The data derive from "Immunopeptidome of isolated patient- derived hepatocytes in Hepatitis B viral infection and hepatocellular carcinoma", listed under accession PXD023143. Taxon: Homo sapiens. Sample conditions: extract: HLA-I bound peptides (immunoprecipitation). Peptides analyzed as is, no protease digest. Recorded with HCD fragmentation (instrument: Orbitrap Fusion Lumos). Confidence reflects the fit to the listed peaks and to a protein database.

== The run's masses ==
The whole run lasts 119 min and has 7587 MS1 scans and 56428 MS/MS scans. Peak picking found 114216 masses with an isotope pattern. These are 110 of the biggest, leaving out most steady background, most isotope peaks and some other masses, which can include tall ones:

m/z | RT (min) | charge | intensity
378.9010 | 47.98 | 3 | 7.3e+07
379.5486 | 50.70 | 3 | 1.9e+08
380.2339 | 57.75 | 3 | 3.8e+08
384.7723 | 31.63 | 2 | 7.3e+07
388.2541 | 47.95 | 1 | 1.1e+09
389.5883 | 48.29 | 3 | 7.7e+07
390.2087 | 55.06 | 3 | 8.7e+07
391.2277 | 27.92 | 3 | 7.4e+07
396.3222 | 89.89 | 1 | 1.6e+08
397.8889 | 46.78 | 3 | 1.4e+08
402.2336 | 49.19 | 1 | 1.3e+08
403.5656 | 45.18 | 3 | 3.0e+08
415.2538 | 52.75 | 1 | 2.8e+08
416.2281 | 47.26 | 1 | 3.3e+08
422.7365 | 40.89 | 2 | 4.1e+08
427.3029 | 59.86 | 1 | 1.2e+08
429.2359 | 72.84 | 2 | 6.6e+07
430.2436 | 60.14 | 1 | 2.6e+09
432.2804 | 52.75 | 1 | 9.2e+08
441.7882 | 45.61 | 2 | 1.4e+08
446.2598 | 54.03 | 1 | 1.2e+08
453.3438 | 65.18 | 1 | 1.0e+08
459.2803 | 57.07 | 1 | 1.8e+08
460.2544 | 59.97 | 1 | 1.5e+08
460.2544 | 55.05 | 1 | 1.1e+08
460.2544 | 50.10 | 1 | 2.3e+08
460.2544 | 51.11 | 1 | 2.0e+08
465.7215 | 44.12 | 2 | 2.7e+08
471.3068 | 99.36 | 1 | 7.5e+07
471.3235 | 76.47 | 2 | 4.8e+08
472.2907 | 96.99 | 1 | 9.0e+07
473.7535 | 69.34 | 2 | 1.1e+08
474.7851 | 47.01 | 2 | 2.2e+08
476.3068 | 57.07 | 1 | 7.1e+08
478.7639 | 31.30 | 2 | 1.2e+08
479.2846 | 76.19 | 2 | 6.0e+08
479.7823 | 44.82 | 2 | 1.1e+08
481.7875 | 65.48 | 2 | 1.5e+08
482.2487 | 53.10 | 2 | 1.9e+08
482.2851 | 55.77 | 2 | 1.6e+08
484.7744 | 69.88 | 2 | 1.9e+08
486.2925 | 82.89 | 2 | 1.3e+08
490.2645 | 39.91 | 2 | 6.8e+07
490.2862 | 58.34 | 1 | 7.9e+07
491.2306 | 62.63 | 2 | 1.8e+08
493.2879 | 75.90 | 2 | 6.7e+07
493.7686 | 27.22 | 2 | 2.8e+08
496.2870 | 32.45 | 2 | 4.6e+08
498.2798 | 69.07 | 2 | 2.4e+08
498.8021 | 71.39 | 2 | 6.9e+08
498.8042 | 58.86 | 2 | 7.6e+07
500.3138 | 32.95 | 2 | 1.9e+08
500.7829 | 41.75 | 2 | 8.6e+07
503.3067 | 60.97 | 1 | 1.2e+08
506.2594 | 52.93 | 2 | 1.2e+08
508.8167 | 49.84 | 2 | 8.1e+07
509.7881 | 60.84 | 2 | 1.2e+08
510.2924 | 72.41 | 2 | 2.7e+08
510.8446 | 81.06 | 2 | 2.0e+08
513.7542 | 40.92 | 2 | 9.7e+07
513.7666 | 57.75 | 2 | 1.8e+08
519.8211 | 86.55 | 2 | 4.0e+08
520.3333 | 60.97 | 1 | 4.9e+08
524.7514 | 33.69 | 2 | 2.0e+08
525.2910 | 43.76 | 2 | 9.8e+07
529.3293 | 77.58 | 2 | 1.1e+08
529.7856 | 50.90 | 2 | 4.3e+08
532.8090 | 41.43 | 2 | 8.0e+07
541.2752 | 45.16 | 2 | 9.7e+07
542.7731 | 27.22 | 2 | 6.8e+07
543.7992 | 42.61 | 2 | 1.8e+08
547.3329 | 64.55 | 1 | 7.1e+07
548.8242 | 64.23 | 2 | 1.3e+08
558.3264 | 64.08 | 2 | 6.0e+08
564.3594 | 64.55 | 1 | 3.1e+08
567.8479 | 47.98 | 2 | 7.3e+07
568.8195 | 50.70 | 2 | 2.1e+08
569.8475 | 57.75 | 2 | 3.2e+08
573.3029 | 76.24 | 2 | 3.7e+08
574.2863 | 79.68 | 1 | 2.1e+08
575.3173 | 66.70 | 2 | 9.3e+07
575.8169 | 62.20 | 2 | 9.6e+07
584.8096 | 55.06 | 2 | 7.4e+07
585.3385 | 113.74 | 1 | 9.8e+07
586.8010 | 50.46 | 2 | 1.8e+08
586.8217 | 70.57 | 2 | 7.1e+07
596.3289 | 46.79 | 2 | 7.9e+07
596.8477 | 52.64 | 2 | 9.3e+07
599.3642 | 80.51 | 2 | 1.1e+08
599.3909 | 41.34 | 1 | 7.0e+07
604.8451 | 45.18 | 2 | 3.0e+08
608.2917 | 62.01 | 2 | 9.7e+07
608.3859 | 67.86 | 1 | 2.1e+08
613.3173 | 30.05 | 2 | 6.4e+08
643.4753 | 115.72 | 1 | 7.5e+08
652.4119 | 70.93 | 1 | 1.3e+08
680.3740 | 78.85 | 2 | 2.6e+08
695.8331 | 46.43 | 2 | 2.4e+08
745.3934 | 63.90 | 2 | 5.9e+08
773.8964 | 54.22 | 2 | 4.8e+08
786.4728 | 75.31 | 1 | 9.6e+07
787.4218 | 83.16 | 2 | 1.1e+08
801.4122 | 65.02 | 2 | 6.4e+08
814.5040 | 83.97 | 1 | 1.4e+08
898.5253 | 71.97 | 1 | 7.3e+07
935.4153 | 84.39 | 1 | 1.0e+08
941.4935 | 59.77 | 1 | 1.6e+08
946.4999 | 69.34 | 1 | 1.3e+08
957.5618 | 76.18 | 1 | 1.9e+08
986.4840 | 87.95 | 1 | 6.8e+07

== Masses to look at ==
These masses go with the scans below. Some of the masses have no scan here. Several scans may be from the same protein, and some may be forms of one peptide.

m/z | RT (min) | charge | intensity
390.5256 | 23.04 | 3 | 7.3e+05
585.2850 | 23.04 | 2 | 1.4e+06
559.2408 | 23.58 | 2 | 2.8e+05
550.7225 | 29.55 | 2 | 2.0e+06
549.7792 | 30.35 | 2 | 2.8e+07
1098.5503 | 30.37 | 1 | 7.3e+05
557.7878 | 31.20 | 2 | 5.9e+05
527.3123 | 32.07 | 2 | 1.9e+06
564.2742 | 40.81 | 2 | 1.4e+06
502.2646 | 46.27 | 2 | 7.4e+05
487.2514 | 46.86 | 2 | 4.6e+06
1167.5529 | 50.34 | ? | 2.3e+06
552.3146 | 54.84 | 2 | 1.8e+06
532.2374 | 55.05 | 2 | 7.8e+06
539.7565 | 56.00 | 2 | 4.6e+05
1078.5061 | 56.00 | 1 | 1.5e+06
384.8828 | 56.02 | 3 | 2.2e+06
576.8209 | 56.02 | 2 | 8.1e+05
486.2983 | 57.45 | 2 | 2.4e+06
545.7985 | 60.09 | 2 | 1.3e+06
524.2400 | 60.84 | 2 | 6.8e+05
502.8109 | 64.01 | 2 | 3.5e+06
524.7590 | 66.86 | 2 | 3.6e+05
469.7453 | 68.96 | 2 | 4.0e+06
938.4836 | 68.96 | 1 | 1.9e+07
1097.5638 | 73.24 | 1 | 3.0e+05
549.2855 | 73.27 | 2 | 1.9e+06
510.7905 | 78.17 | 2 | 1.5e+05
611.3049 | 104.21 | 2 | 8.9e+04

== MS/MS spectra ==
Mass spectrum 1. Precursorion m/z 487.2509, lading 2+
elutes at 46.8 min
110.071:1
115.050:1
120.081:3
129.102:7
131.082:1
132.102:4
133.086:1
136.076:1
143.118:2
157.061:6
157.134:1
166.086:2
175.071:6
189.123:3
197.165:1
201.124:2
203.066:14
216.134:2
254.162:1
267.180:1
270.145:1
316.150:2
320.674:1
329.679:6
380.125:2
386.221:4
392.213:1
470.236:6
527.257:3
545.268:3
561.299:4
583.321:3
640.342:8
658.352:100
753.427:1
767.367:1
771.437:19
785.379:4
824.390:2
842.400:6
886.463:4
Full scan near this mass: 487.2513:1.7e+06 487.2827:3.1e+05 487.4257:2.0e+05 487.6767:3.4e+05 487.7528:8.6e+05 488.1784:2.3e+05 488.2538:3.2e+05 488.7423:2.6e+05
First choice: SDLPRTDGL (0.99)
Explained peaks:
110.071:1 none
115.050:1 none
120.081:3 none
129.102:7 none
131.082:1 none
132.102:4 y1
133.086:1 none
136.076:1 none
143.118:2 none
157.061:6 none
157.134:1 none
166.086:2 none
175.071:6 a2
189.123:3 y2
197.165:1 none
201.124:2 none
203.066:14 b2
216.134:2 none
254.162:1 int(PR)
267.180:1 none
270.145:1 none
316.150:2 b3
320.674:1 y6-H2O²⁺
329.679:6 y6²⁺
380.125:2 none
386.221:4 y7²⁺
392.213:1 none
470.236:6 int(PRTD)
527.257:3 int(PRTDG)
545.268:3 none
561.299:4 y5
583.321:3 none
640.342:8 y6-H2O
658.352:100 y6
753.427:1 y7-H2O
767.367:1 b7-H2O
771.437:19 y7
785.379:4 b7
824.390:2 b8-H2O
842.400:6 b8
886.463:4 y8

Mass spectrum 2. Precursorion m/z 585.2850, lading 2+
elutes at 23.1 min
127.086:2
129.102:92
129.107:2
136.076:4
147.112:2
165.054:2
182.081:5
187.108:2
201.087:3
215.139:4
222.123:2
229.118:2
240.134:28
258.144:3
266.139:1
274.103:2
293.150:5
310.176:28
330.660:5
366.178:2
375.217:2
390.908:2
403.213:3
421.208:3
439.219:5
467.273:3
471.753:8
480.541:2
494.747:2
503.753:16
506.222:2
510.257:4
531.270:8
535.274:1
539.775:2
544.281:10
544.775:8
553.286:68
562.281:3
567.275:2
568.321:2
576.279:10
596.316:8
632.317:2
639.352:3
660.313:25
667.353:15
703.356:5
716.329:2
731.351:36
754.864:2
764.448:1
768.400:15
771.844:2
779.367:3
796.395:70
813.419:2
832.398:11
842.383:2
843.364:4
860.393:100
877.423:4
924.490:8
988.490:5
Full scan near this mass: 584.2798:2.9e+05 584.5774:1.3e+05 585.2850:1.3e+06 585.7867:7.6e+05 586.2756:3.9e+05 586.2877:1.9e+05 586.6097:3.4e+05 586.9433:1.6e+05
First choice: RM[+15.9949]VQEAEKY (0.99)
Explained peaks:
127.086:2 none
129.102:92 none
129.107:2 none
136.076:4 imm. Y
147.112:2 none
165.054:2 none
182.081:5 y1
187.108:2 none
201.087:3 none
215.139:4 none
222.123:2 none
229.118:2 none
240.134:28 none
258.144:3 none
266.139:1 b4²⁺
274.103:2 none
293.150:5 y2-NH3
310.176:28 y2
330.660:5 b5²⁺
366.178:2 b6²⁺
375.217:2 a3
390.908:2 none
403.213:3 b3
421.208:3 y3-H2O
439.219:5 y3
467.273:3 b4-CH4SO
471.753:8 none
480.541:2 none
494.747:2 b8²⁺
503.753:16 none
506.222:2 none
510.257:4 y4
531.270:8 b4
535.274:1 none
539.775:2 none
544.281:10 none
544.775:8 none
553.286:68 precursor-CH4SO²⁺
562.281:3 none
567.275:2 none
568.321:2 none
576.279:10 precursor-H2O²⁺
596.316:8 b5-CH4SO
632.317:2 a5
639.352:3 none
660.313:25 b5
667.353:15 b6-CH4SO
703.356:5 a6
716.329:2 none
731.351:36 b6
754.864:2 none
764.448:1 none
768.400:15 none
771.844:2 none
779.367:3 none
796.395:70 b7-CH4SO
813.419:2 none
832.398:11 a7
842.383:2 b7-H2O
843.364:4 b7-NH3
860.393:100 b7
877.423:4 none
924.490:8 b8-CH4SO
988.490:5 b8

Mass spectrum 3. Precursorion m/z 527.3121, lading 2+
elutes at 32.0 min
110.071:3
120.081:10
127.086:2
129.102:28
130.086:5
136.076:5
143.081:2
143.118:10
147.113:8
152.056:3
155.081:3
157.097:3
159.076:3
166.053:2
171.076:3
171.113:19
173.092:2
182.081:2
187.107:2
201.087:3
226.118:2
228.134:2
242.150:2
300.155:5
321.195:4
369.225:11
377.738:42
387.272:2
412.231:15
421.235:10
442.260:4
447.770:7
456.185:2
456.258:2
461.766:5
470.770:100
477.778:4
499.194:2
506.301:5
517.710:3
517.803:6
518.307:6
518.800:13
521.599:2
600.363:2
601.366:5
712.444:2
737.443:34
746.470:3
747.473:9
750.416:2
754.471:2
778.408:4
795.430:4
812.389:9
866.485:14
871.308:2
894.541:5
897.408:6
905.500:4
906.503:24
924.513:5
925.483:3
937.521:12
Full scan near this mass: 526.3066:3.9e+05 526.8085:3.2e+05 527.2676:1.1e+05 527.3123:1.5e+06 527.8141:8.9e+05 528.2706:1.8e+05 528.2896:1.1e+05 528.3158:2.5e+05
First choice: VAEPNRRVL (0.95)
Explained peaks:
110.071:3 none
120.081:10 none
127.086:2 none
129.102:28 none
130.086:5 none
136.076:5 none
143.081:2 none
143.118:10 a2
147.113:8 none
152.056:3 none
155.081:3 none
157.097:3 none
159.076:3 none
166.053:2 none
171.076:3 none
171.113:19 b2
173.092:2 none
182.081:2 none
187.107:2 none
201.087:3 none
226.118:2 none
228.134:2 none
242.150:2 none
300.155:5 b3
321.195:4 none
369.225:11 y6-NH3²⁺
377.738:42 y6²⁺
387.272:2 y3
412.231:15 b7²⁺
421.235:10 none
442.260:4 y7²⁺
447.770:7 none
456.185:2 none
456.258:2 none
461.766:5 b8²⁺
470.770:100 none
477.778:4 y8²⁺
499.194:2 none
506.301:5 none
517.710:3 none
517.803:6 none
518.307:6 precursor-H2O²⁺
518.800:13 precursor-NH3²⁺
521.599:2 none
600.363:2 none
601.366:5 none
712.444:2 none
737.443:34 y6-NH3
746.470:3 none
747.473:9 none
750.416:2 none
754.471:2 y6
778.408:4 none
795.430:4 none
812.389:9 none
866.485:14 y7-NH3
871.308:2 none
894.541:5 none
897.408:6 none
905.500:4 b8-NH3
906.503:24 none
924.513:5 none
925.483:3 none
937.521:12 y8-NH3

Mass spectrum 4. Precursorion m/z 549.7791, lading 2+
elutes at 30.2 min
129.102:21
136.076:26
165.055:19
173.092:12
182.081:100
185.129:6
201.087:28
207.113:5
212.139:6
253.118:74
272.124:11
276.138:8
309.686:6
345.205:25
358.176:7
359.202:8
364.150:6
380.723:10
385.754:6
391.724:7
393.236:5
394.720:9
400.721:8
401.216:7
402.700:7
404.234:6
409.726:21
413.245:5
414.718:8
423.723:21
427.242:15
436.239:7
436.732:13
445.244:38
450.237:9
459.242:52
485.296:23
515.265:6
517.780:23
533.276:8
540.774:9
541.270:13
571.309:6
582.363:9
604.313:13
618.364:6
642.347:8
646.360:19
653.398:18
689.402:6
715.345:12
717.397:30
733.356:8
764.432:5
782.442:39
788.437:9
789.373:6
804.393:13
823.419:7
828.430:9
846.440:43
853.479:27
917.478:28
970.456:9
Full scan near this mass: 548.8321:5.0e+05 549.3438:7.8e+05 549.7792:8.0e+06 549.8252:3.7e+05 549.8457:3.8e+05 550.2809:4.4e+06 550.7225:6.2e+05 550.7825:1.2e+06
First choice: KM[+15.9949]KEIAEAY (0.99)
Explained peaks:
129.102:21 none
136.076:26 imm. Y
165.055:19 none
173.092:12 int(AE-CO)
182.081:100 y1
185.129:6 int(IA)
201.087:28 int(AE)
207.113:5 none
212.139:6 b2-CH4SO
253.118:74 y2
272.124:11 int(AEA)
276.138:8 b2
309.686:6 none
345.205:25 none
358.176:7 none
359.202:8 b6²⁺
364.150:6 y3-H2O
380.723:10 none
385.754:6 none
391.724:7 none
393.236:5 none
394.720:9 none
400.721:8 none
401.216:7 none
402.700:7 none
404.234:6 b3
409.726:21 none
413.245:5 none
414.718:8 b7-H2O²⁺
423.723:21 b7²⁺
427.242:15 none
436.239:7 none
436.732:13 none
445.244:38 none
450.237:9 b8-H2O²⁺
459.242:52 b8²⁺
485.296:23 none
515.265:6 b4-H2O
517.780:23 precursor-CH4SO²⁺
533.276:8 b4
540.774:9 precursor-H2O²⁺
541.270:13 precursor-NH3²⁺
571.309:6 none
582.363:9 b5-CH4SO
604.313:13 none
618.364:6 a5
642.347:8 none
646.360:19 b5
653.398:18 b6-CH4SO
689.402:6 a6
715.345:12 none
717.397:30 b6
733.356:8 none
764.432:5 none
782.442:39 b7-CH4SO
788.437:9 none
789.373:6 none
804.393:13 none
823.419:7 y7
828.430:9 b7-H2O
846.440:43 b7
853.479:27 b8-CH4SO
917.478:28 b8
970.456:9 y8

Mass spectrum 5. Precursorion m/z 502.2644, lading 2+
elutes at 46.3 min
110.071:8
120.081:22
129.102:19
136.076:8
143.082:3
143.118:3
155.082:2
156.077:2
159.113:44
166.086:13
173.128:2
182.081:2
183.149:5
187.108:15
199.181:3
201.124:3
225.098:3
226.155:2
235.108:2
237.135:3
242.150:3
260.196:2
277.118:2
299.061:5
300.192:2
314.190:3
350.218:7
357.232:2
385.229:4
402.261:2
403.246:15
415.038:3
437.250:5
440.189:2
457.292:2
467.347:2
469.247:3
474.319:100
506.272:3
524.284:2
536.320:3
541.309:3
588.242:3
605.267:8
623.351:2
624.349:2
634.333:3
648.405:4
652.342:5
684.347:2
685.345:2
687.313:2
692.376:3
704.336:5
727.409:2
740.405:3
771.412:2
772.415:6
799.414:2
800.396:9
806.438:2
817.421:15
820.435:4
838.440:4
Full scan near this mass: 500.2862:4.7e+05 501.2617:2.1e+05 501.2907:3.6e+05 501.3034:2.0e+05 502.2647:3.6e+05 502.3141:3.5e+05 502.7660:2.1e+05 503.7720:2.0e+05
First choice: SVIVHSSQF (0.99)
Explained peaks:
110.071:8 imm. H
120.081:22 imm. F
129.102:19 none
136.076:8 none
143.082:3 none
143.118:3 none
155.082:2 none
156.077:2 none
159.113:44 a2
166.086:13 y1
173.128:2 none
182.081:2 none
183.149:5 none
187.108:15 b2
199.181:3 none
201.124:3 none
225.098:3 none
226.155:2 none
235.108:2 none
237.135:3 none
242.150:3 none
260.196:2 none
277.118:2 y2-NH3
299.061:5 none
300.192:2 b3
314.190:3 none
350.218:7 int(IVH)
357.232:2 none
385.229:4 none
402.261:2 none
403.246:15 none
415.038:3 none
437.250:5 int(IVHS)
440.189:2 int(HSSQ)
457.292:2 none
467.347:2 none
469.247:3 none
474.319:100 none
506.272:3 none
524.284:2 none
536.320:3 b5
541.309:3 none
588.242:3 y5-NH3
605.267:8 y5
623.351:2 b6
624.349:2 none
634.333:3 none
648.405:4 none
652.342:5 none
684.347:2 none
685.345:2 none
687.313:2 y6-NH3
692.376:3 b7-H2O
704.336:5 y6
727.409:2 none
740.405:3 none
771.412:2 none
772.415:6 none
799.414:2 y7-H2O
800.396:9 y7-NH3
806.438:2 none
817.421:15 y7
820.435:4 b8-H2O
838.440:4 b8

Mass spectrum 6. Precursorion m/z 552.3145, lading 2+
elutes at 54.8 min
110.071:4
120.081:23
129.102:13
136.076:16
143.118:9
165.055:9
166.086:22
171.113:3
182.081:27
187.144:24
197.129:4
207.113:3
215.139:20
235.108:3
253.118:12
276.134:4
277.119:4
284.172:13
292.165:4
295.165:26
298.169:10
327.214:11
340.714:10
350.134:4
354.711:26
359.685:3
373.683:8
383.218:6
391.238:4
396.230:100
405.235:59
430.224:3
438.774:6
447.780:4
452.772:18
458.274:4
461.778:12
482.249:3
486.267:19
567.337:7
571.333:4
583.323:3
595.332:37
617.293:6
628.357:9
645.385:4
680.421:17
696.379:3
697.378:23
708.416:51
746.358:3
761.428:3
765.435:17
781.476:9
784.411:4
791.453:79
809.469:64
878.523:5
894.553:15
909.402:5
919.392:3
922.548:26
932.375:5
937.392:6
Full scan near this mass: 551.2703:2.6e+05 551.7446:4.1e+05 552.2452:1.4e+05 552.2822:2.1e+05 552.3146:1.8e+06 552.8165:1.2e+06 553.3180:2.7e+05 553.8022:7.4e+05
First choice: HRSTIITLY (0.80)
Explained peaks:
110.071:4 imm. H
120.081:23 none
129.102:13 none
136.076:16 imm. Y
143.118:9 none
165.055:9 none
166.086:22 none
171.113:3 none
182.081:27 y1
187.144:24 int(TI-CO)
197.129:4 int(TI-H2O)
207.113:3 none
215.139:20 int(TI)
235.108:3 none
253.118:12 none
276.134:4 none
277.119:4 none
284.172:13 none
292.165:4 none
295.165:26 y2
298.169:10 b5²⁺
327.214:11 none
340.714:10 none
350.134:4 none
354.711:26 b6²⁺
359.685:3 none
373.683:8 none
383.218:6 none
391.238:4 none
396.230:100 b7-H2O²⁺
405.235:59 b7²⁺
430.224:3 none
438.774:6 none
447.780:4 none
452.772:18 b8-H2O²⁺
458.274:4 int(RSTI)
461.778:12 b8²⁺
482.249:3 b4
486.267:19 none
567.337:7 a5
571.333:4 none
583.323:3 none
595.332:37 b5
617.293:6 none
628.357:9 none
645.385:4 none
680.421:17 a6
696.379:3 none
697.378:23 none
708.416:51 b6
746.358:3 none
761.428:3 none
765.435:17 none
781.476:9 none
784.411:4 none
791.453:79 b7-H2O
809.469:64 b7
878.523:5 none
894.553:15 a8
909.402:5 none
919.392:3 none
922.548:26 b8
932.375:5 none
937.392:6 none

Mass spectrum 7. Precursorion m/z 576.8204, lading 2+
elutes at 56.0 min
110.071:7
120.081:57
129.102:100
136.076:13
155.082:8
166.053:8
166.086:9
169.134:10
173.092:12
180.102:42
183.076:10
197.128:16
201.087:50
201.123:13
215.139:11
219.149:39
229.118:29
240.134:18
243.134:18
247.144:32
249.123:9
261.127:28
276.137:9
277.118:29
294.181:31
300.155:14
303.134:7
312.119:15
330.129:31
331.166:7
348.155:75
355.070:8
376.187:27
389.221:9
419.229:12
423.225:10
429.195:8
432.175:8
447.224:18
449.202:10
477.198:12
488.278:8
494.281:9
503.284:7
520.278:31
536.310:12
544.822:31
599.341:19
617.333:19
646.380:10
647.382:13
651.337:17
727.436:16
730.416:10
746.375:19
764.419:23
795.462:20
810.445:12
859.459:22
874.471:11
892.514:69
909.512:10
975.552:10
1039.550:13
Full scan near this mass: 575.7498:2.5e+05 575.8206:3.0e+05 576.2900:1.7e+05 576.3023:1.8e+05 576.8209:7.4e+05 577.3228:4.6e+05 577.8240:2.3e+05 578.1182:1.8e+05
First choice: IM[+15.9949]KIDIEKF (0.99)
Explained peaks:
110.071:7 none
120.081:57 imm. F
129.102:100 none
136.076:13 none
155.082:8 none
166.053:8 none
166.086:9 y1
169.134:10 none
173.092:12 none
180.102:42 none
183.076:10 none
197.128:16 b2-CH4SO
201.087:50 none
201.123:13 none
215.139:11 none
219.149:39 none
229.118:29 none
240.134:18 none
243.134:18 none
247.144:32 none
249.123:9 none
261.127:28 b2
276.137:9 none
277.118:29 none
294.181:31 y2
300.155:14 none
303.134:7 none
312.119:15 none
330.129:31 none
331.166:7 none
348.155:75 none
355.070:8 none
376.187:27 none
389.221:9 b3
419.229:12 none
423.225:10 y3
429.195:8 none
432.175:8 none
447.224:18 none
449.202:10 none
477.198:12 none
488.278:8 y8-CH4SO²⁺
494.281:9 b8²⁺
503.284:7 none
520.278:31 y8²⁺
536.310:12 y4
544.822:31 precursor-CH4SO²⁺
599.341:19 none
617.333:19 b5
646.380:10 none
647.382:13 none
651.337:17 y5
727.436:16 none
730.416:10 b6
746.375:19 none
764.419:23 y6
795.462:20 b7-CH4SO
810.445:12 none
859.459:22 b7
874.471:11 none
892.514:69 y7
909.512:10 none
975.552:10 y8-CH4SO
1039.550:13 y8

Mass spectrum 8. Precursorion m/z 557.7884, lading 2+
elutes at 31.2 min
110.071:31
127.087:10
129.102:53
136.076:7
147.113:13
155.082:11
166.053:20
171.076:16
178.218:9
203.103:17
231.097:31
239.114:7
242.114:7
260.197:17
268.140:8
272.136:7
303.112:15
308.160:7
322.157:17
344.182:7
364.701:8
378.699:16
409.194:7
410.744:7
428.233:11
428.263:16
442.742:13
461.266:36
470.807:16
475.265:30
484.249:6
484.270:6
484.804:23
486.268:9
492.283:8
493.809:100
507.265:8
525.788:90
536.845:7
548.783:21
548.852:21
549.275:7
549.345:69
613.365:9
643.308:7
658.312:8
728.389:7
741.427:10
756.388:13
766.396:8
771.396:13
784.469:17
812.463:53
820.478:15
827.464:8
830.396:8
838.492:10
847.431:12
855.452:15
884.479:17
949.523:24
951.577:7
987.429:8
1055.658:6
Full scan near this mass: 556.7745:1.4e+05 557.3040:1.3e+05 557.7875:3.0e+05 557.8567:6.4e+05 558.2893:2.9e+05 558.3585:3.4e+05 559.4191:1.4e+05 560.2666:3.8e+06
First choice: TELLRQAHM[+15.9949] (0.99)
Explained peaks:
110.071:31 imm. H
127.087:10 none
129.102:53 none
136.076:7 none
147.113:13 none
155.082:11 none
166.053:20 y1
171.076:16 none
178.218:9 none
203.103:17 a2
231.097:31 b2
239.114:7 y2-CH4SO
242.114:7 none
260.197:17 none
268.140:8 none
272.136:7 none
303.112:15 y2
308.160:7 none
322.157:17 none
344.182:7 b3
364.701:8 none
378.699:16 none
409.194:7 none
410.744:7 y7-CH4SO²⁺
428.233:11 none
428.263:16 none
442.742:13 y7²⁺
461.266:36 none
470.807:16 none
475.265:30 b8²⁺
484.249:6 none
484.270:6 none
484.804:23 none
486.268:9 none
492.283:8 none
493.809:100 none
507.265:8 y8²⁺
525.788:90 precursor-CH4SO²⁺
536.845:7 none
548.783:21 precursor-H2O²⁺
548.852:21 none
549.275:7 precursor-NH3²⁺
549.345:69 none
613.365:9 b5
643.308:7 none
658.312:8 y5
728.389:7 none
741.427:10 b6
756.388:13 none
766.396:8 none
771.396:13 y6
784.469:17 a7
812.463:53 b7
820.478:15 y7-CH4SO
827.464:8 none
830.396:8 none
838.492:10 none
847.431:12 none
855.452:15 none
884.479:17 y7
949.523:24 b8
951.577:7 none
987.429:8 none
1055.658:6 none

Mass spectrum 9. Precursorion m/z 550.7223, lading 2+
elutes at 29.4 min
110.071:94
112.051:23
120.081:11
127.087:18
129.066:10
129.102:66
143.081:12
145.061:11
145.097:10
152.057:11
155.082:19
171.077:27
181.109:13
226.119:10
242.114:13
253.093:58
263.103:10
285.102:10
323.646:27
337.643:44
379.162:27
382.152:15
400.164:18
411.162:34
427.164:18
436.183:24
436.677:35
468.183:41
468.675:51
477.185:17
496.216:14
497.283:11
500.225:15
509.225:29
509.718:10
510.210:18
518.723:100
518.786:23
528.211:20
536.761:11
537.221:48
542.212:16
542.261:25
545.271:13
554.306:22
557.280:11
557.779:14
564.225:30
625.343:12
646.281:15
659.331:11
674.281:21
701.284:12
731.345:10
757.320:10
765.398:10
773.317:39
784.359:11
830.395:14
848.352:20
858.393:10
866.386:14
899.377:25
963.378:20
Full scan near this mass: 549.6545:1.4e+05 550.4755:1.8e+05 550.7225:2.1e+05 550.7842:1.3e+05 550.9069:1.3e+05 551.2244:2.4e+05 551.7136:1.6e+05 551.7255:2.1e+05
First choice: HDFHHM[+15.9949]NF (0.99)
Explained peaks:
110.071:94 imm. H
112.051:23 none
120.081:11 imm. F
127.087:18 none
129.066:10 none
129.102:66 none
143.081:12 none
145.061:11 none
145.097:10 none
152.057:11 none
155.082:19 none
171.077:27 none
181.109:13 none
226.119:10 none
242.114:13 none
253.093:58 b2
263.103:10 y2-NH3
285.102:10 none
323.646:27 none
337.643:44 b5²⁺
379.162:27 none
382.152:15 b3-H2O
400.164:18 b3
411.162:34 b6²⁺
427.164:18 y3
436.183:24 none
436.677:35 none
468.183:41 b7²⁺
468.675:51 none
477.185:17 none
496.216:14 none
497.283:11 none
500.225:15 y4-CH4SO
509.225:29 a4
509.718:10 none
510.210:18 none
518.723:100 precursor-CH4SO²⁺
518.786:23 none
528.211:20 none
536.761:11 none
537.221:48 b4
542.212:16 precursor-NH3²⁺
542.261:25 none
545.271:13 none
554.306:22 none
557.280:11 none
557.779:14 none
564.225:30 y4
625.343:12 none
646.281:15 a5
659.331:11 none
674.281:21 b5
701.284:12 y5
731.345:10 none
757.320:10 b6-CH4SO
765.398:10 none
773.317:39 none
784.359:11 y6-CH4SO
830.395:14 none
848.352:20 y6
858.393:10 none
866.386:14 none
899.377:25 y7-CH4SO
963.378:20 y7

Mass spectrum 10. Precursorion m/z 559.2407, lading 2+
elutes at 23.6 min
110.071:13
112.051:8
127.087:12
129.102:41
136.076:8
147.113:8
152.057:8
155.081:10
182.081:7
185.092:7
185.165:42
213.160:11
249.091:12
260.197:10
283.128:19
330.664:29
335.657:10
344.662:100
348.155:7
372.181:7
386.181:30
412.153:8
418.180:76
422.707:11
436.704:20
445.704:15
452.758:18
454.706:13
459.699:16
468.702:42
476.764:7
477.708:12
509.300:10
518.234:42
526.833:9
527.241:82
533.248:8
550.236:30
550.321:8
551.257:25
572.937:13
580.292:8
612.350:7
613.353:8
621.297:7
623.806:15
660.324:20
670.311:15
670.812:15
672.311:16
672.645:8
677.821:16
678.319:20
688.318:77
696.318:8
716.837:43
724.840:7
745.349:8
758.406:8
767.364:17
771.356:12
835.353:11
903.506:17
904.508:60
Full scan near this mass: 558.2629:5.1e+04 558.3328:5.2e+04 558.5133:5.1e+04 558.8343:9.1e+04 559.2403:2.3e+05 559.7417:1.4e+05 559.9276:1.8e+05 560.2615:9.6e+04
First choice: RGYSSHM[+15.9949]TY (0.98)
Explained peaks:
110.071:13 imm. H
112.051:8 none
127.087:12 none
129.102:41 none
136.076:8 imm. Y
147.113:8 none
152.057:8 none
155.081:10 none
182.081:7 y1
185.092:7 none
185.165:42 none
213.160:11 none
249.091:12 none
260.197:10 none
283.128:19 y2
330.664:29 none
335.657:10 b6-H2O²⁺
344.662:100 b6²⁺
348.155:7 none
372.181:7 none
386.181:30 none
412.153:8 y3-H2O
418.180:76 b7²⁺
422.707:11 none
436.704:20 none
445.704:15 none
452.758:18 none
454.706:13 none
459.699:16 b8-H2O²⁺
468.702:42 b8²⁺
476.764:7 none
477.708:12 none
509.300:10 none
518.234:42 none
526.833:9 none
527.241:82 precursor-CH4SO²⁺
533.248:8 b5-H2O
550.236:30 precursor-H2O²⁺
550.321:8 none
551.257:25 b5
572.937:13 none
580.292:8 none
612.350:7 none
613.353:8 none
621.297:7 none
623.806:15 none
660.324:20 a6
670.311:15 b6-H2O
670.812:15 none
672.311:16 none
672.645:8 none
677.821:16 none
678.319:20 none
688.318:77 b6
696.318:8 none
716.837:43 none
724.840:7 none
745.349:8 none
758.406:8 none
767.364:17 none
771.356:12 b7-CH4SO
835.353:11 b7
903.506:17 none
904.508:60 none

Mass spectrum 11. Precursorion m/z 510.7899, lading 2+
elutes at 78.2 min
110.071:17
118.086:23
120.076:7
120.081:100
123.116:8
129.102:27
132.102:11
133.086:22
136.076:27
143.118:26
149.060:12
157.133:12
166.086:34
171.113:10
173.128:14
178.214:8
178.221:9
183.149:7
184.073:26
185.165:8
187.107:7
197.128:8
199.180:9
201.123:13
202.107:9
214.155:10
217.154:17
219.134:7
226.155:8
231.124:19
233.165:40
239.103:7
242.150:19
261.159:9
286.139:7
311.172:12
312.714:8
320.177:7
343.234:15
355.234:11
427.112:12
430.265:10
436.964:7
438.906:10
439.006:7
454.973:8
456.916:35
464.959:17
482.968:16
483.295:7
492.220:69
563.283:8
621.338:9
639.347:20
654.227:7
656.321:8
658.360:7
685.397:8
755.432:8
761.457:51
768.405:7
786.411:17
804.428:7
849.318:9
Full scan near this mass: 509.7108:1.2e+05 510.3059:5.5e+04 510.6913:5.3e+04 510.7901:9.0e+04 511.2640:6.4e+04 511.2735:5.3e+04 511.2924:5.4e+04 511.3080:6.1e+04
First choice: QLIQSSFVV (0.98)
Explained peaks:
110.071:17 none
118.086:23 y1
120.076:7 none
120.081:100 imm. F
123.116:8 none
129.102:27 none
132.102:11 none
133.086:22 none
136.076:27 none
143.118:26 none
149.060:12 none
157.133:12 none
166.086:34 none
171.113:10 none
173.128:14 none
178.214:8 none
178.221:9 none
183.149:7 none
184.073:26 none
185.165:8 none
187.107:7 none
197.128:8 none
199.180:9 none
201.123:13 none
202.107:9 none
214.155:10 a2
217.154:17 y2
219.134:7 none
226.155:8 none
231.124:19 none
233.165:40 none
239.103:7 none
242.150:19 b2
261.159:9 none
286.139:7 none
311.172:12 none
312.714:8 none
320.177:7 none
343.234:15 none
355.234:11 b3
427.112:12 none
430.265:10 none
436.964:7 none
438.906:10 none
439.006:7 none
454.973:8 none
456.916:35 none
464.959:17 none
482.968:16 none
483.295:7 b4
492.220:69 none
563.283:8 none
621.338:9 none
639.347:20 b6-H2O
654.227:7 none
656.321:8 none
658.360:7 none
685.397:8 none
755.432:8 none
761.457:51 none
768.405:7 none
786.411:17 b7-H2O
804.428:7 b7
849.318:9 none

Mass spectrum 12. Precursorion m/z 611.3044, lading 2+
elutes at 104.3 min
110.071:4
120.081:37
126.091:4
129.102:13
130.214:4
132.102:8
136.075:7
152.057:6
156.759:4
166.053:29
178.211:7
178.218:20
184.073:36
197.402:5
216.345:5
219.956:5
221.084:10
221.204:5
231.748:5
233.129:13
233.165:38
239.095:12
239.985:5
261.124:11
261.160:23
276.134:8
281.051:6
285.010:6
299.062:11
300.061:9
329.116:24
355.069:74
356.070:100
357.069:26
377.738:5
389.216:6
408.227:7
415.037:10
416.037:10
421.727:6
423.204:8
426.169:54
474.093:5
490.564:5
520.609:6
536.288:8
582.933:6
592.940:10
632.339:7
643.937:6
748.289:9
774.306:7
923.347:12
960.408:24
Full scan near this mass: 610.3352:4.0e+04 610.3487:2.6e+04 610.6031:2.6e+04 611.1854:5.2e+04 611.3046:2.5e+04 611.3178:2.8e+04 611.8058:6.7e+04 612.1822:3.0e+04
First choice: FLFQFIPYM[+15.9949] (0.99)
Explained peaks:
110.071:4 none
120.081:37 imm. F
126.091:4 none
129.102:13 none
130.214:4 none
132.102:8 none
136.075:7 imm. Y
152.057:6 none
156.759:4 none
166.053:29 y1
178.211:7 none
178.218:20 none
184.073:36 none
197.402:5 none
216.345:5 none
219.956:5 none
221.084:10 none
221.204:5 none
231.748:5 none
233.129:13 none
233.165:38 a2
239.095:12 none
239.985:5 none
261.124:11 none
261.160:23 b2
276.134:8 none
281.051:6 none
285.010:6 none
299.062:11 none
300.061:9 none
329.116:24 y2
355.069:74 none
356.070:100 none
357.069:26 none
377.738:5 none
389.216:6 int(LFQ)
408.227:7 b3
415.037:10 none
416.037:10 none
421.727:6 none
423.204:8 int(FQF)
426.169:54 y3
474.093:5 none
490.564:5 none
520.609:6 none
536.288:8 b4
582.933:6 none
592.940:10 none
632.339:7 none
643.937:6 none
748.289:9 none
774.306:7 none
923.347:12 none
960.408:24 none

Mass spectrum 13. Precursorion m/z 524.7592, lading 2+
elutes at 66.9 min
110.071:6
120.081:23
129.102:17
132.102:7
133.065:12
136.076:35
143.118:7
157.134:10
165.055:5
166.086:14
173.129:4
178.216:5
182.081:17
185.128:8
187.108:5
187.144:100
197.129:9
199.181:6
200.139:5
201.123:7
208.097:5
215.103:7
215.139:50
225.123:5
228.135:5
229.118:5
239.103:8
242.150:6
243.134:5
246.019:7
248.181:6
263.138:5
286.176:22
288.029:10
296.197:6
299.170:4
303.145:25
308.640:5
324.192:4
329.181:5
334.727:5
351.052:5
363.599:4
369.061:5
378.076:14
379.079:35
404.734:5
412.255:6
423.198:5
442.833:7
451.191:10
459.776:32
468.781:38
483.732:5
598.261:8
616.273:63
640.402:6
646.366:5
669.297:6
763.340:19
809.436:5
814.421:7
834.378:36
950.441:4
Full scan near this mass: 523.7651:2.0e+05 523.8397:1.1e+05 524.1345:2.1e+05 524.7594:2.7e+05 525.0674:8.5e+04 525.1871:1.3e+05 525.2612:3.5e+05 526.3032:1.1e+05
First choice: TLAFPSEHF (0.99)
Explained peaks:
110.071:6 imm. H
120.081:23 imm. F
129.102:17 none
132.102:7 none
133.065:12 none
136.076:35 none
143.118:7 none
157.134:10 int(LA-CO)
165.055:5 none
166.086:14 y1
173.129:4 none
178.216:5 none
182.081:17 none
185.128:8 int(LA)
187.108:5 none
187.144:100 a2
197.129:9 b2-H2O
199.181:6 none
200.139:5 none
201.123:7 none
208.097:5 none
215.103:7 none
215.139:50 b2
225.123:5 none
228.135:5 none
229.118:5 none
239.103:8 none
242.150:6 none
243.134:5 none
246.019:7 none
248.181:6 none
263.138:5 none
286.176:22 b3
288.029:10 none
296.197:6 none
299.170:4 none
303.145:25 y2
308.640:5 y5²⁺
324.192:4 none
329.181:5 none
334.727:5 none
351.052:5 none
363.599:4 none
369.061:5 none
378.076:14 none
379.079:35 none
404.734:5 none
412.255:6 none
423.198:5 none
442.833:7 none
451.191:10 int(PSEH)
459.776:32 none
468.781:38 none
483.732:5 none
598.261:8 y5-H2O
616.273:63 y5
640.402:6 none
646.366:5 none
669.297:6 none
763.340:19 y6
809.436:5 none
814.421:7 none
834.378:36 y7
950.441:4 none

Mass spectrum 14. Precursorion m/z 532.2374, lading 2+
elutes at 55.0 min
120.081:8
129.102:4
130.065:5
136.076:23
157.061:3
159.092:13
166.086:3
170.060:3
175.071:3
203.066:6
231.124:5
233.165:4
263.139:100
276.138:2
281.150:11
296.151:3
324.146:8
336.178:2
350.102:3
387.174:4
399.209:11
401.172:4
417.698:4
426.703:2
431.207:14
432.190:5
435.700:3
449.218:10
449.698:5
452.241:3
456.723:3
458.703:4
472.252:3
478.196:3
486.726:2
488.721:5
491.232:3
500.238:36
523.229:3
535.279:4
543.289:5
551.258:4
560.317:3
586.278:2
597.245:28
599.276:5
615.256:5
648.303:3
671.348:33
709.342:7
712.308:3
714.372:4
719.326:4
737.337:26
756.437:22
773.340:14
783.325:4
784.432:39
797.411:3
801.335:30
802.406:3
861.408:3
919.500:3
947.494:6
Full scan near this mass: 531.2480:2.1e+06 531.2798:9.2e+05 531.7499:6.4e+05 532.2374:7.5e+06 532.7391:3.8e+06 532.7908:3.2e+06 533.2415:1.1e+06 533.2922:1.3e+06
First choice: SDM[+15.9949]KHWPF (0.99)
Explained peaks:
120.081:8 imm. F
129.102:4 none
130.065:5 none
136.076:23 none
157.061:3 none
159.092:13 imm. W
166.086:3 y1
170.060:3 none
175.071:3 a2
203.066:6 b2
231.124:5 none
233.165:4 none
263.139:100 y2
276.138:2 int(M[+15.9949]K)
281.150:11 none
296.151:3 int(HW-CO)
324.146:8 int(HW)
336.178:2 none
350.102:3 b3
387.174:4 none
399.209:11 y6-CH4SO²⁺
401.172:4 b6²⁺
417.698:4 none
426.703:2 none
431.207:14 y6²⁺
432.190:5 none
435.700:3 none
449.218:10 y3
449.698:5 b7²⁺
452.241:3 int(KHW)
456.723:3 y7-CH4SO²⁺
458.703:4 none
472.252:3 none
478.196:3 b4
486.726:2 none
488.721:5 y7²⁺
491.232:3 none
500.238:36 precursor-CH4SO²⁺
523.229:3 precursor-H2O²⁺
535.279:4 none
543.289:5 none
551.258:4 b5-CH4SO
560.317:3 none
586.278:2 y4
597.245:28 b5-H2O
599.276:5 int(M[+15.9949]KHW)
615.256:5 b5
648.303:3 none
671.348:33 none
709.342:7 none
712.308:3 none
714.372:4 y5
719.326:4 none
737.337:26 b6-CH4SO
756.437:22 none
773.340:14 a6
783.325:4 b6-H2O
784.432:39 none
797.411:3 y6-CH4SO
801.335:30 b6
802.406:3 none
861.408:3 y6
919.500:3 none
947.494:6 none

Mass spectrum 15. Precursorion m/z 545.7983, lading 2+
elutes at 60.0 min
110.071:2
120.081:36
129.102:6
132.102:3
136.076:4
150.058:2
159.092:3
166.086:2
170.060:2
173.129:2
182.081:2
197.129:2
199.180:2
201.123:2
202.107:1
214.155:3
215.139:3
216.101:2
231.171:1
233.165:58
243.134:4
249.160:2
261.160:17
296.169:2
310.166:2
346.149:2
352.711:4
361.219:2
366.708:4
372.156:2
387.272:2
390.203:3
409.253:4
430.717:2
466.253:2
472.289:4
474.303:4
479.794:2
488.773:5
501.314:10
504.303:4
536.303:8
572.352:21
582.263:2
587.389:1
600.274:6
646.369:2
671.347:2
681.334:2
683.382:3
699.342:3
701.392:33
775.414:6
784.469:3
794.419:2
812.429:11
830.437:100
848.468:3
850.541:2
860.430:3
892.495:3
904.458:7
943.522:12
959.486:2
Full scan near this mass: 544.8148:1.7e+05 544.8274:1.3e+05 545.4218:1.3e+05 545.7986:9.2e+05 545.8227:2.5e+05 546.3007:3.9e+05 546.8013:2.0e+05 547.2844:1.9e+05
First choice: FLEEANRVL (0.99)
Explained peaks:
110.071:2 none
120.081:36 imm. F
129.102:6 none
132.102:3 y1
136.076:4 none
150.058:2 none
159.092:3 none
166.086:2 none
170.060:2 none
173.129:2 none
182.081:2 none
197.129:2 none
199.180:2 none
201.123:2 none
202.107:1 none
214.155:3 none
215.139:3 int(LE-CO)
216.101:2 none
231.171:1 y2
233.165:58 a2
243.134:4 int(LE)
249.160:2 none
261.160:17 b2
296.169:2 none
310.166:2 none
346.149:2 none
352.711:4 none
361.219:2 none
366.708:4 none
372.156:2 none
387.272:2 y3
390.203:3 b3
409.253:4 none
430.717:2 b7²⁺
466.253:2 none
472.289:4 none
474.303:4 none
479.794:2 none
488.773:5 none
501.314:10 y4
504.303:4 none
536.303:8 none
572.352:21 y5
582.263:2 none
587.389:1 none
600.274:6 none
646.369:2 none
671.347:2 none
681.334:2 none
683.382:3 y6-H2O
699.342:3 none
701.392:33 y6
775.414:6 none
784.469:3 none
794.419:2 none
812.429:11 y7-H2O
830.437:100 y7
848.468:3 none
850.541:2 none
860.430:3 b7
892.495:3 none
904.458:7 none
943.522:12 y8
959.486:2 b8

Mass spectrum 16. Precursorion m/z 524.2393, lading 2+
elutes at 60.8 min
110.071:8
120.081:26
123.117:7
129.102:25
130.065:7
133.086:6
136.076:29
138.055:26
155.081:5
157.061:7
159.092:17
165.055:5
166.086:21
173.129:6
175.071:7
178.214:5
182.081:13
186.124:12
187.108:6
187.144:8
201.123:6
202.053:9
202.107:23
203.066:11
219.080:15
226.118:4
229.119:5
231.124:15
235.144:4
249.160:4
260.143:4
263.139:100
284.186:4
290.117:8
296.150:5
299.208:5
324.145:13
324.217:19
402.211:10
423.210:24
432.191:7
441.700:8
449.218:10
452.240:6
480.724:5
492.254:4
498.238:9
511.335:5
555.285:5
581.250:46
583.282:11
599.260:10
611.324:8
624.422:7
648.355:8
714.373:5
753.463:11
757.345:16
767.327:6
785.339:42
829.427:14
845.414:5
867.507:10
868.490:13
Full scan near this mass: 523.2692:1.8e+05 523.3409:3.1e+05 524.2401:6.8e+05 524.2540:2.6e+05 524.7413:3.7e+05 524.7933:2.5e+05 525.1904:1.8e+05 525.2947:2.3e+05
Compared with scan 14, this peptide measures about 16.00 Da lighter. Shared peaks include that scan's b2, y1, y2, y3 and y5. Moved by the same mass, divided by the ion's charge: that scan's b5 to 599.26, b6 to 785.34, b7²⁺ to 441.70, y6 to 845.41, y6²⁺ to 423.21.
First choice: SDMKHWPF (0.99)
Explained peaks:
110.071:8 imm. H
120.081:26 imm. F
123.117:7 none
129.102:25 none
130.065:7 none
133.086:6 none
136.076:29 none
138.055:26 none
155.081:5 none
157.061:7 none
159.092:17 imm. W
165.055:5 none
166.086:21 y1
173.129:6 none
175.071:7 a2
178.214:5 none
182.081:13 none
186.124:12 none
187.108:6 none
187.144:8 none
201.123:6 none
202.053:9 none
202.107:23 none
203.066:11 b2
219.080:15 none
226.118:4 none
229.119:5 none
231.124:15 none
235.144:4 none
249.160:4 none
260.143:4 int(MK)
263.139:100 y2
284.186:4 none
290.117:8 none
296.150:5 int(HW-CO)
299.208:5 none
324.145:13 int(HW)
324.217:19 none
402.211:10 none
423.210:24 y6²⁺
432.191:7 none
441.700:8 b7²⁺
449.218:10 y3
452.240:6 int(KHW)
480.724:5 y7²⁺
492.254:4 none
498.238:9 none
511.335:5 none
555.285:5 none
581.250:46 b5-H2O
583.282:11 int(MKHW)
599.260:10 b5
611.324:8 none
624.422:7 none
648.355:8 none
714.373:5 y5
753.463:11 none
757.345:16 a6
767.327:6 b6-H2O
785.339:42 b6
829.427:14 none
845.414:5 y6
867.507:10 none
868.490:13 none

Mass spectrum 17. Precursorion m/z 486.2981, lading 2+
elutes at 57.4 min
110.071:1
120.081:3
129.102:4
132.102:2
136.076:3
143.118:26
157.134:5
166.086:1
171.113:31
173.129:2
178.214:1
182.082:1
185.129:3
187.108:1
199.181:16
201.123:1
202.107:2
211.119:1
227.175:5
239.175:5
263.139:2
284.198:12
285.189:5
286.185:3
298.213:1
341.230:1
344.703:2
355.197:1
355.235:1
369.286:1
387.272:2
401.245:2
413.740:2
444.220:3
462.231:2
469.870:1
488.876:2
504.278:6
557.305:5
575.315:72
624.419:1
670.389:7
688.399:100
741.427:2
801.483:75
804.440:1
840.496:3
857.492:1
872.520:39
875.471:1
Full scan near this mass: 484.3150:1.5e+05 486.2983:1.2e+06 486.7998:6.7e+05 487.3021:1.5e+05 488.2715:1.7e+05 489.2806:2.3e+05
First choice: VAIIARTDL (0.99)
Explained peaks:
110.071:1 none
120.081:3 none
129.102:4 none
132.102:2 y1
136.076:3 none
143.118:26 a2
157.134:5 int(AI-CO)
166.086:1 none
171.113:31 b2
173.129:2 none
178.214:1 none
182.082:1 none
185.129:3 int(AI)
187.108:1 none
199.181:16 int(II-CO)
201.123:1 none
202.107:2 none
211.119:1 none
227.175:5 int(II)
239.175:5 none
263.139:2 none
284.198:12 b3
285.189:5 none
286.185:3 none
298.213:1 int(AII)
341.230:1 int(IAR)
344.703:2 y6²⁺
355.197:1 none
355.235:1 none
369.286:1 none
387.272:2 none
401.245:2 y7²⁺
413.740:2 none
444.220:3 int(ARTD)
462.231:2 none
469.870:1 none
488.876:2 none
504.278:6 y4
557.305:5 y5-H2O
575.315:72 y5
624.419:1 b6
670.389:7 y6-H2O
688.399:100 y6
741.427:2 none
801.483:75 y7
804.440:1 none
840.496:3 b8
857.492:1 none
872.520:39 y8
875.471:1 none

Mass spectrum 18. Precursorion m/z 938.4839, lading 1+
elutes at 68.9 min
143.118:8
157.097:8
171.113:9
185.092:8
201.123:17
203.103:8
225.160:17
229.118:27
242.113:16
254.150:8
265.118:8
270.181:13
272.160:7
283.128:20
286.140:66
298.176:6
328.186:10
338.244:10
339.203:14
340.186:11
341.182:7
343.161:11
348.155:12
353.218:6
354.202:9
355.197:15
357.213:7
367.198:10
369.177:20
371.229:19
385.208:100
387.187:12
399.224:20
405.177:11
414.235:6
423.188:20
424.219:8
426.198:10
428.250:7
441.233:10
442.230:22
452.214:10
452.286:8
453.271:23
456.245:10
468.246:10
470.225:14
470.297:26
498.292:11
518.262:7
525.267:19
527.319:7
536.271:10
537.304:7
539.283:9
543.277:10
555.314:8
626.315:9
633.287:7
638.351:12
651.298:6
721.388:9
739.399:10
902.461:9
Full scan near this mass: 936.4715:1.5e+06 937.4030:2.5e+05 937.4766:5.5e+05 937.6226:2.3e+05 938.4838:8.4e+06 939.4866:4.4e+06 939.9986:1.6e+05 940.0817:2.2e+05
First choice: VGIDLGTTY (0.99)
Explained peaks:
143.118:8 none
157.097:8 b2
171.113:9 none
185.092:8 none
201.123:17 none
203.103:8 none
225.160:17 none
229.118:27 none
242.113:16 none
254.150:8 int(LGT-H2O)
265.118:8 y2-H2O
270.181:13 b3
272.160:7 int(LGT)
283.128:20 y2
286.140:66 int(GID)
298.176:6 none
328.186:10 none
338.244:10 none
339.203:14 none
340.186:11 none
341.182:7 none
343.161:11 none
348.155:12 none
353.218:6 none
354.202:9 none
355.197:15 none
357.213:7 a4
367.198:10 b4-H2O
369.177:20 none
371.229:19 none
385.208:100 b4
387.187:12 int(DLGT)
399.224:20 int(GIDL)
405.177:11 none
414.235:6 none
423.188:20 y4-H2O
424.219:8 none
426.198:10 none
428.250:7 none
441.233:10 none
442.230:22 none
452.214:10 none
452.286:8 none
453.271:23 none
456.245:10 none
468.246:10 none
470.225:14 none
470.297:26 a5
498.292:11 b5
518.262:7 none
525.267:19 none
527.319:7 a6
536.271:10 y5-H2O
537.304:7 b6-H2O
539.283:9 none
543.277:10 none
555.314:8 b6
626.315:9 none
633.287:7 none
638.351:12 b7-H2O
651.298:6 y6-H2O
721.388:9 none
739.399:10 b8-H2O
902.461:9 none

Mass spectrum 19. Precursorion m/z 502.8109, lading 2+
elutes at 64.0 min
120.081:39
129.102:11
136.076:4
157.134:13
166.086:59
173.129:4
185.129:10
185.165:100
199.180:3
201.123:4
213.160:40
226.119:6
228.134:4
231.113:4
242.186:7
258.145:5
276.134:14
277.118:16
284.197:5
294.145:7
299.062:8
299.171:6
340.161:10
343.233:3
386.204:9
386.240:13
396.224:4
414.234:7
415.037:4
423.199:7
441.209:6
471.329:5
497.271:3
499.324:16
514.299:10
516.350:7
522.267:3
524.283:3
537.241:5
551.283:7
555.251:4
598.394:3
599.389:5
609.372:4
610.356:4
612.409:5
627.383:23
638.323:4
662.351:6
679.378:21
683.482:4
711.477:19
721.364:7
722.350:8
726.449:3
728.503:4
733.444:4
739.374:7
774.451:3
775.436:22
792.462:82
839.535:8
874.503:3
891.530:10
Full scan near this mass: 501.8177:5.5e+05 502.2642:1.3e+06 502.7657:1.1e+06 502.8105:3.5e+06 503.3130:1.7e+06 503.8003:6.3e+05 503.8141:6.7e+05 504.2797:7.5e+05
First choice: LVLKTGVQF (0.50); alternatively LVIKTGVQF (0.50)
I/L variants: identical fragment masses.
Explained peaks (first sequence):
120.081:39 imm. F
129.102:11 none
136.076:4 none
157.134:13 none
166.086:59 y1
173.129:4 none
185.129:10 none
185.165:100 a2
199.180:3 none
201.123:4 none
213.160:40 b2
226.119:6 none
228.134:4 int(VQ)
231.113:4 none
242.186:7 int(LK)
258.145:5 int(TGV)
276.134:14 y2-H2O
277.118:16 y2-NH3
284.197:5 none
294.145:7 y2
299.062:8 none
299.171:6 none
340.161:10 none
343.233:3 int(LKT)
386.204:9 int(TGVQ)
386.240:13 int(KTGV)
396.224:4 none
414.234:7 none
415.037:4 none
423.199:7 none
441.209:6 none
471.329:5 none
497.271:3 none
499.324:16 none
514.299:10 none
516.350:7 none
522.267:3 none
524.283:3 none
537.241:5 none
551.283:7 y5
555.251:4 none
598.394:3 none
599.389:5 none
609.372:4 none
610.356:4 none
612.409:5 b6
627.383:23 none
638.323:4 none
662.351:6 y6-NH3
679.378:21 y6
683.482:4 a7
711.477:19 b7
721.364:7 none
722.350:8 none
726.449:3 none
728.503:4 none
733.444:4 none
739.374:7 none
774.451:3 y7-H2O
775.436:22 y7-NH3
792.462:82 y7
839.535:8 b8
874.503:3 y8-NH3
891.530:10 y8
Probable second peptide in the scan: ALNPQNTVF, 2+, precursor 502.26. Ions: 185.13: b2 | 299.17: b3 | 396.22: b4 | 524.28: b5 | 638.32: b6 | 739.37: b7

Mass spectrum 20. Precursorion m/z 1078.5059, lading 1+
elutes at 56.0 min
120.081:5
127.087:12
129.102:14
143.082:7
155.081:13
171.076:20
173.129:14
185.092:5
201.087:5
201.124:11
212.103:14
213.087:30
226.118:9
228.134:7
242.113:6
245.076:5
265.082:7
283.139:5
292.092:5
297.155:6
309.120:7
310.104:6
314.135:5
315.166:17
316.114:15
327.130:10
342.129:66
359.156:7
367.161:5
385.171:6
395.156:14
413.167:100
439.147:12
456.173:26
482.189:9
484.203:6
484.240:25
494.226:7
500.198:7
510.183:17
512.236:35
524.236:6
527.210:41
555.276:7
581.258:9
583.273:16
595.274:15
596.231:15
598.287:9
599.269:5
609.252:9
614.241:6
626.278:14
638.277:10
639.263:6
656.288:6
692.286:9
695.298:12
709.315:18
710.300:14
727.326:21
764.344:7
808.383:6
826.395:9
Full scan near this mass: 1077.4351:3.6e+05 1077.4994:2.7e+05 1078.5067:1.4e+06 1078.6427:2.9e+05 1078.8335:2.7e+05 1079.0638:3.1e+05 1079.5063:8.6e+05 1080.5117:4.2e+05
First choice: SINPDEAVAY (0.99)
Explained peaks:
120.081:5 none
127.087:12 none
129.102:14 none
143.082:7 none
155.081:13 none
171.076:20 none
173.129:14 a2
185.092:5 none
201.087:5 none
201.124:11 b2
212.103:14 none
213.087:30 none
226.118:9 none
228.134:7 none
242.113:6 none
245.076:5 none
265.082:7 none
283.139:5 none
292.092:5 none
297.155:6 none
309.120:7 none
310.104:6 none
314.135:5 none
315.166:17 b3
316.114:15 none
327.130:10 none
342.129:66 none
359.156:7 none
367.161:5 none
385.171:6 none
395.156:14 none
413.167:100 none
439.147:12 none
456.173:26 none
482.189:9 none
484.203:6 none
484.240:25 none
494.226:7 none
500.198:7 none
510.183:17 none
512.236:35 none
524.236:6 none
527.210:41 none
555.276:7 none
581.258:9 none
583.273:16 none
595.274:15 none
596.231:15 none
598.287:9 none
599.269:5 none
609.252:9 none
614.241:6 none
626.278:14 none
638.277:10 b6-H2O
639.263:6 b6-NH3
656.288:6 b6
692.286:9 none
695.298:12 none
709.315:18 b7-H2O
710.300:14 b7-NH3
727.326:21 b7
764.344:7 y7
808.383:6 b8-H2O
826.395:9 b8

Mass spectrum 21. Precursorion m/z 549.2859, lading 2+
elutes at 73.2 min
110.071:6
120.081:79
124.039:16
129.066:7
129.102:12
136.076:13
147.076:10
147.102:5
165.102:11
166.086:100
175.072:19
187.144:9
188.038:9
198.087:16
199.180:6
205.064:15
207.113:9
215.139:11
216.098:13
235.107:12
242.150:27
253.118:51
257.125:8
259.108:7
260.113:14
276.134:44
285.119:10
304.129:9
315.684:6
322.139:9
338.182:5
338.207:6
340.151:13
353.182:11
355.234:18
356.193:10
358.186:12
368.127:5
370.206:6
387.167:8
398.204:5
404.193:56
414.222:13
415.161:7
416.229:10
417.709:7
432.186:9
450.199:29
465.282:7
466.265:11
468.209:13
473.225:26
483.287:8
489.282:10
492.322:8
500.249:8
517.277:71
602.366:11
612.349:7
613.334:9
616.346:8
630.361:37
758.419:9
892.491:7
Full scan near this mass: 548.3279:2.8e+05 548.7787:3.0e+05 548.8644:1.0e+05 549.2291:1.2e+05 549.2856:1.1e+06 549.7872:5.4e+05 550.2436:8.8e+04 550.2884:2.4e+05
First choice: FQQLIQSSF (0.99)
Explained peaks:
110.071:6 none
120.081:79 imm. F
124.039:16 none
129.066:7 none
129.102:12 none
136.076:13 none
147.076:10 int(SS-CO)
147.102:5 none
165.102:11 none
166.086:100 y1
175.072:19 int(SS)
187.144:9 none
188.038:9 none
198.087:16 int(QS-H2O)
199.180:6 none
205.064:15 none
207.113:9 none
215.139:11 none
216.098:13 int(QS)
235.107:12 y2-H2O
242.150:27 int(QL)
253.118:51 y2
257.125:8 int(QQ)
259.108:7 b2-NH3
260.113:14 none
276.134:44 b2
285.119:10 none
304.129:9 none
315.684:6 none
322.139:9 y3-H2O
338.182:5 none
338.207:6 none
340.151:13 y3
353.182:11 none
355.234:18 int(QLI)
356.193:10 none
358.186:12 none
368.127:5 none
370.206:6 int(QQL)
387.167:8 b3-NH3
398.204:5 none
404.193:56 b3
414.222:13 none
415.161:7 none
416.229:10 none
417.709:7 none
432.186:9 none
450.199:29 y4-H2O
465.282:7 none
466.265:11 none
468.209:13 y4
473.225:26 none
483.287:8 none
489.282:10 a4
492.322:8 none
500.249:8 b4-NH3
517.277:71 b4
602.366:11 a5
612.349:7 b5-H2O
613.334:9 b5-NH3
616.346:8 none
630.361:37 b5
758.419:9 b6
892.491:7 none
Probable second peptide in the scan: GM[+15.9949]YIFLHTV, 2+, precursor 548.78. Ions: 205.06: b2 | 356.19: y3 | 368.13: b3 | 616.35: y5 | 892.49: y7

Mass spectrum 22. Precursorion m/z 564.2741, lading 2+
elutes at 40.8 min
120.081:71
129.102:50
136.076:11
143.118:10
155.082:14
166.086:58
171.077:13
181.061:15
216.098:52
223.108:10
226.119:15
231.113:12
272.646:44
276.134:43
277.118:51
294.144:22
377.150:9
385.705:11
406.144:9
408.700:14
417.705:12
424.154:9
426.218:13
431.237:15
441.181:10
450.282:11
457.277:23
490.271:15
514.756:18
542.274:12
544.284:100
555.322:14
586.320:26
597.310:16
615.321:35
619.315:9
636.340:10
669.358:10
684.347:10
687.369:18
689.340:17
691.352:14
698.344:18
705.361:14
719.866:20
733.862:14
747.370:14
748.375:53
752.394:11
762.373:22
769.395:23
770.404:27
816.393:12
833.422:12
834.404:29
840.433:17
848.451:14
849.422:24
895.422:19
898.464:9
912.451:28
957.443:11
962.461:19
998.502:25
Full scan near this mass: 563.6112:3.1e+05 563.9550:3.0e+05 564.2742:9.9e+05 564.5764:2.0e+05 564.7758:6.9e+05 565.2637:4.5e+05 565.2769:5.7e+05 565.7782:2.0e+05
First choice: SQKIETM[+15.9949]QF (0.99)
Explained peaks:
120.081:71 imm. F
129.102:50 none
136.076:11 none
143.118:10 none
155.082:14 none
166.086:58 y1
171.077:13 none
181.061:15 none
216.098:52 b2
223.108:10 none
226.119:15 none
231.113:12 none
272.646:44 none
276.134:43 y2-H2O
277.118:51 y2-NH3
294.144:22 y2
377.150:9 int(TM[+15.9949]Q)
385.705:11 none
406.144:9 none
408.700:14 b7-H2O²⁺
417.705:12 b7²⁺
424.154:9 y3-NH3
426.218:13 none
431.237:15 none
441.181:10 y3
450.282:11 none
457.277:23 b4
490.271:15 none
514.756:18 none
542.274:12 none
544.284:100 none
555.322:14 none
586.320:26 b5
597.310:16 none
615.321:35 none
619.315:9 none
636.340:10 none
669.358:10 b6-H2O
684.347:10 none
687.369:18 b6
689.340:17 none
691.352:14 none
698.344:18 none
705.361:14 none
719.866:20 none
733.862:14 none
747.370:14 none
748.375:53 none
752.394:11 none
762.373:22 none
769.395:23 none
770.404:27 b7-CH4SO
816.393:12 b7-H2O
833.422:12 none
834.404:29 b7
840.433:17 none
848.451:14 y7-CH4SO
849.422:24 none
895.422:19 y7-NH3
898.464:9 b8-CH4SO
912.451:28 y7
957.443:11 none
962.461:19 b8
998.502:25 none

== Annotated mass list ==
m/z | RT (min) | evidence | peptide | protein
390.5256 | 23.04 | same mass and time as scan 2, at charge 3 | RM[+15.9949]VQEAEKY | HSPA8 (or a close relative)
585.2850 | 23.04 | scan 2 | RM[+15.9949]VQEAEKY | HSPA8 (or a close relative)
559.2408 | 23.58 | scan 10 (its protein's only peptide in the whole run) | RGYSSHM[+15.9949]TY | INPP5K (rests on one peptide)
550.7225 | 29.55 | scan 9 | HDFHHM[+15.9949]NF | MSMO1
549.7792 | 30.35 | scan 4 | KM[+15.9949]KEIAEAY | HSPA8 (or a close relative)
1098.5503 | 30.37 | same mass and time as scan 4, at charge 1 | KM[+15.9949]KEIAEAY | HSPA8 (or a close relative)
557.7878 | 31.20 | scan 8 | TELLRQAHM[+15.9949] | AKAP9
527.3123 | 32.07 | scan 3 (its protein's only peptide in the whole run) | VAEPNRRVL | LRRC41 (rests on one peptide)
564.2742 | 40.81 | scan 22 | SQKIETM[+15.9949]QF | AKAP9
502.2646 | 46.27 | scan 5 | SVIVHSSQF | ZBTB38
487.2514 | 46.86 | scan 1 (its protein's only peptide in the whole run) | SDLPRTDGL | ANKRD11 (rests on one peptide)
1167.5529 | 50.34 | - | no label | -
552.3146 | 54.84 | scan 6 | HRSTIITLY (uncertain) | SLC43A3, if the peptide is right
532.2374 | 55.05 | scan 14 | SDM[+15.9949]KHWPF | HSPA8 (or a close relative)
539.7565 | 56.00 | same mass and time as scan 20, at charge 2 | SINPDEAVAY | HSPA8 (or a close relative)
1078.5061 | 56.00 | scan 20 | SINPDEAVAY | HSPA8 (or a close relative)
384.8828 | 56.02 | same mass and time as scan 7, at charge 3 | IM[+15.9949]KIDIEKF | SUPT6H
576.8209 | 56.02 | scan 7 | IM[+15.9949]KIDIEKF | SUPT6H
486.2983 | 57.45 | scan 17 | VAIIARTDL | IMPDH2 (or a close relative)
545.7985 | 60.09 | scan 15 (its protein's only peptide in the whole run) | FLEEANRVL | RRP8 (rests on one peptide)
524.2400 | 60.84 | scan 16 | SDMKHWPF | HSPA8 (or a close relative)
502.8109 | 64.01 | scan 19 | LVLKTGVQF (I or L uncertain) | STAT1 (or a close relative)
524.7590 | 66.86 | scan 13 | TLAFPSEHF | SLC43A3
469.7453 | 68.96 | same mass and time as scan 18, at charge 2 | VGIDLGTTY | HSPA8 (or a close relative)
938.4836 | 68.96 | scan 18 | VGIDLGTTY | HSPA8 (or a close relative)
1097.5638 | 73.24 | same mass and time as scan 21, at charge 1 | FQQLIQSSF | STAT1
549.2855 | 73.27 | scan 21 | FQQLIQSSF | STAT1
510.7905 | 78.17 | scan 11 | QLIQSSFVV | STAT1
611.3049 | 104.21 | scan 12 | FLFQFIPYM[+15.9949] | MSMO1

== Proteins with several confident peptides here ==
- Scans 2, 4, 14, 16, 18 and 20: 5 peptides of Heat shock cognate 71 kDa protein (HSPA8, P11142). These scans cover residues 7-15, 85-92, 126-134, 362-371 and 517-525 of its 646 residues. Each could also come from a close relative.
- Scans 8 and 22: 2 peptides of A-kinase anchor protein 9 (AKAP9, Q99996). These scans cover residues 675-683 and 1605-1613 of its 3907 residues.
- Scans 9 and 12: 2 peptides of Methylsterol monooxygenase 1 (MSMO1, Q15800). These scans cover residues 70-78 and 250-257 of its 293 residues.
- Scans 11, 19 and 21: 3 peptides of Signal transducer and activator of transcription 1-alpha/beta (STAT1, P42224). These scans cover residues 309-319 and 333-341 of its 750 residues. 1 of the peptides could also come from a close relative.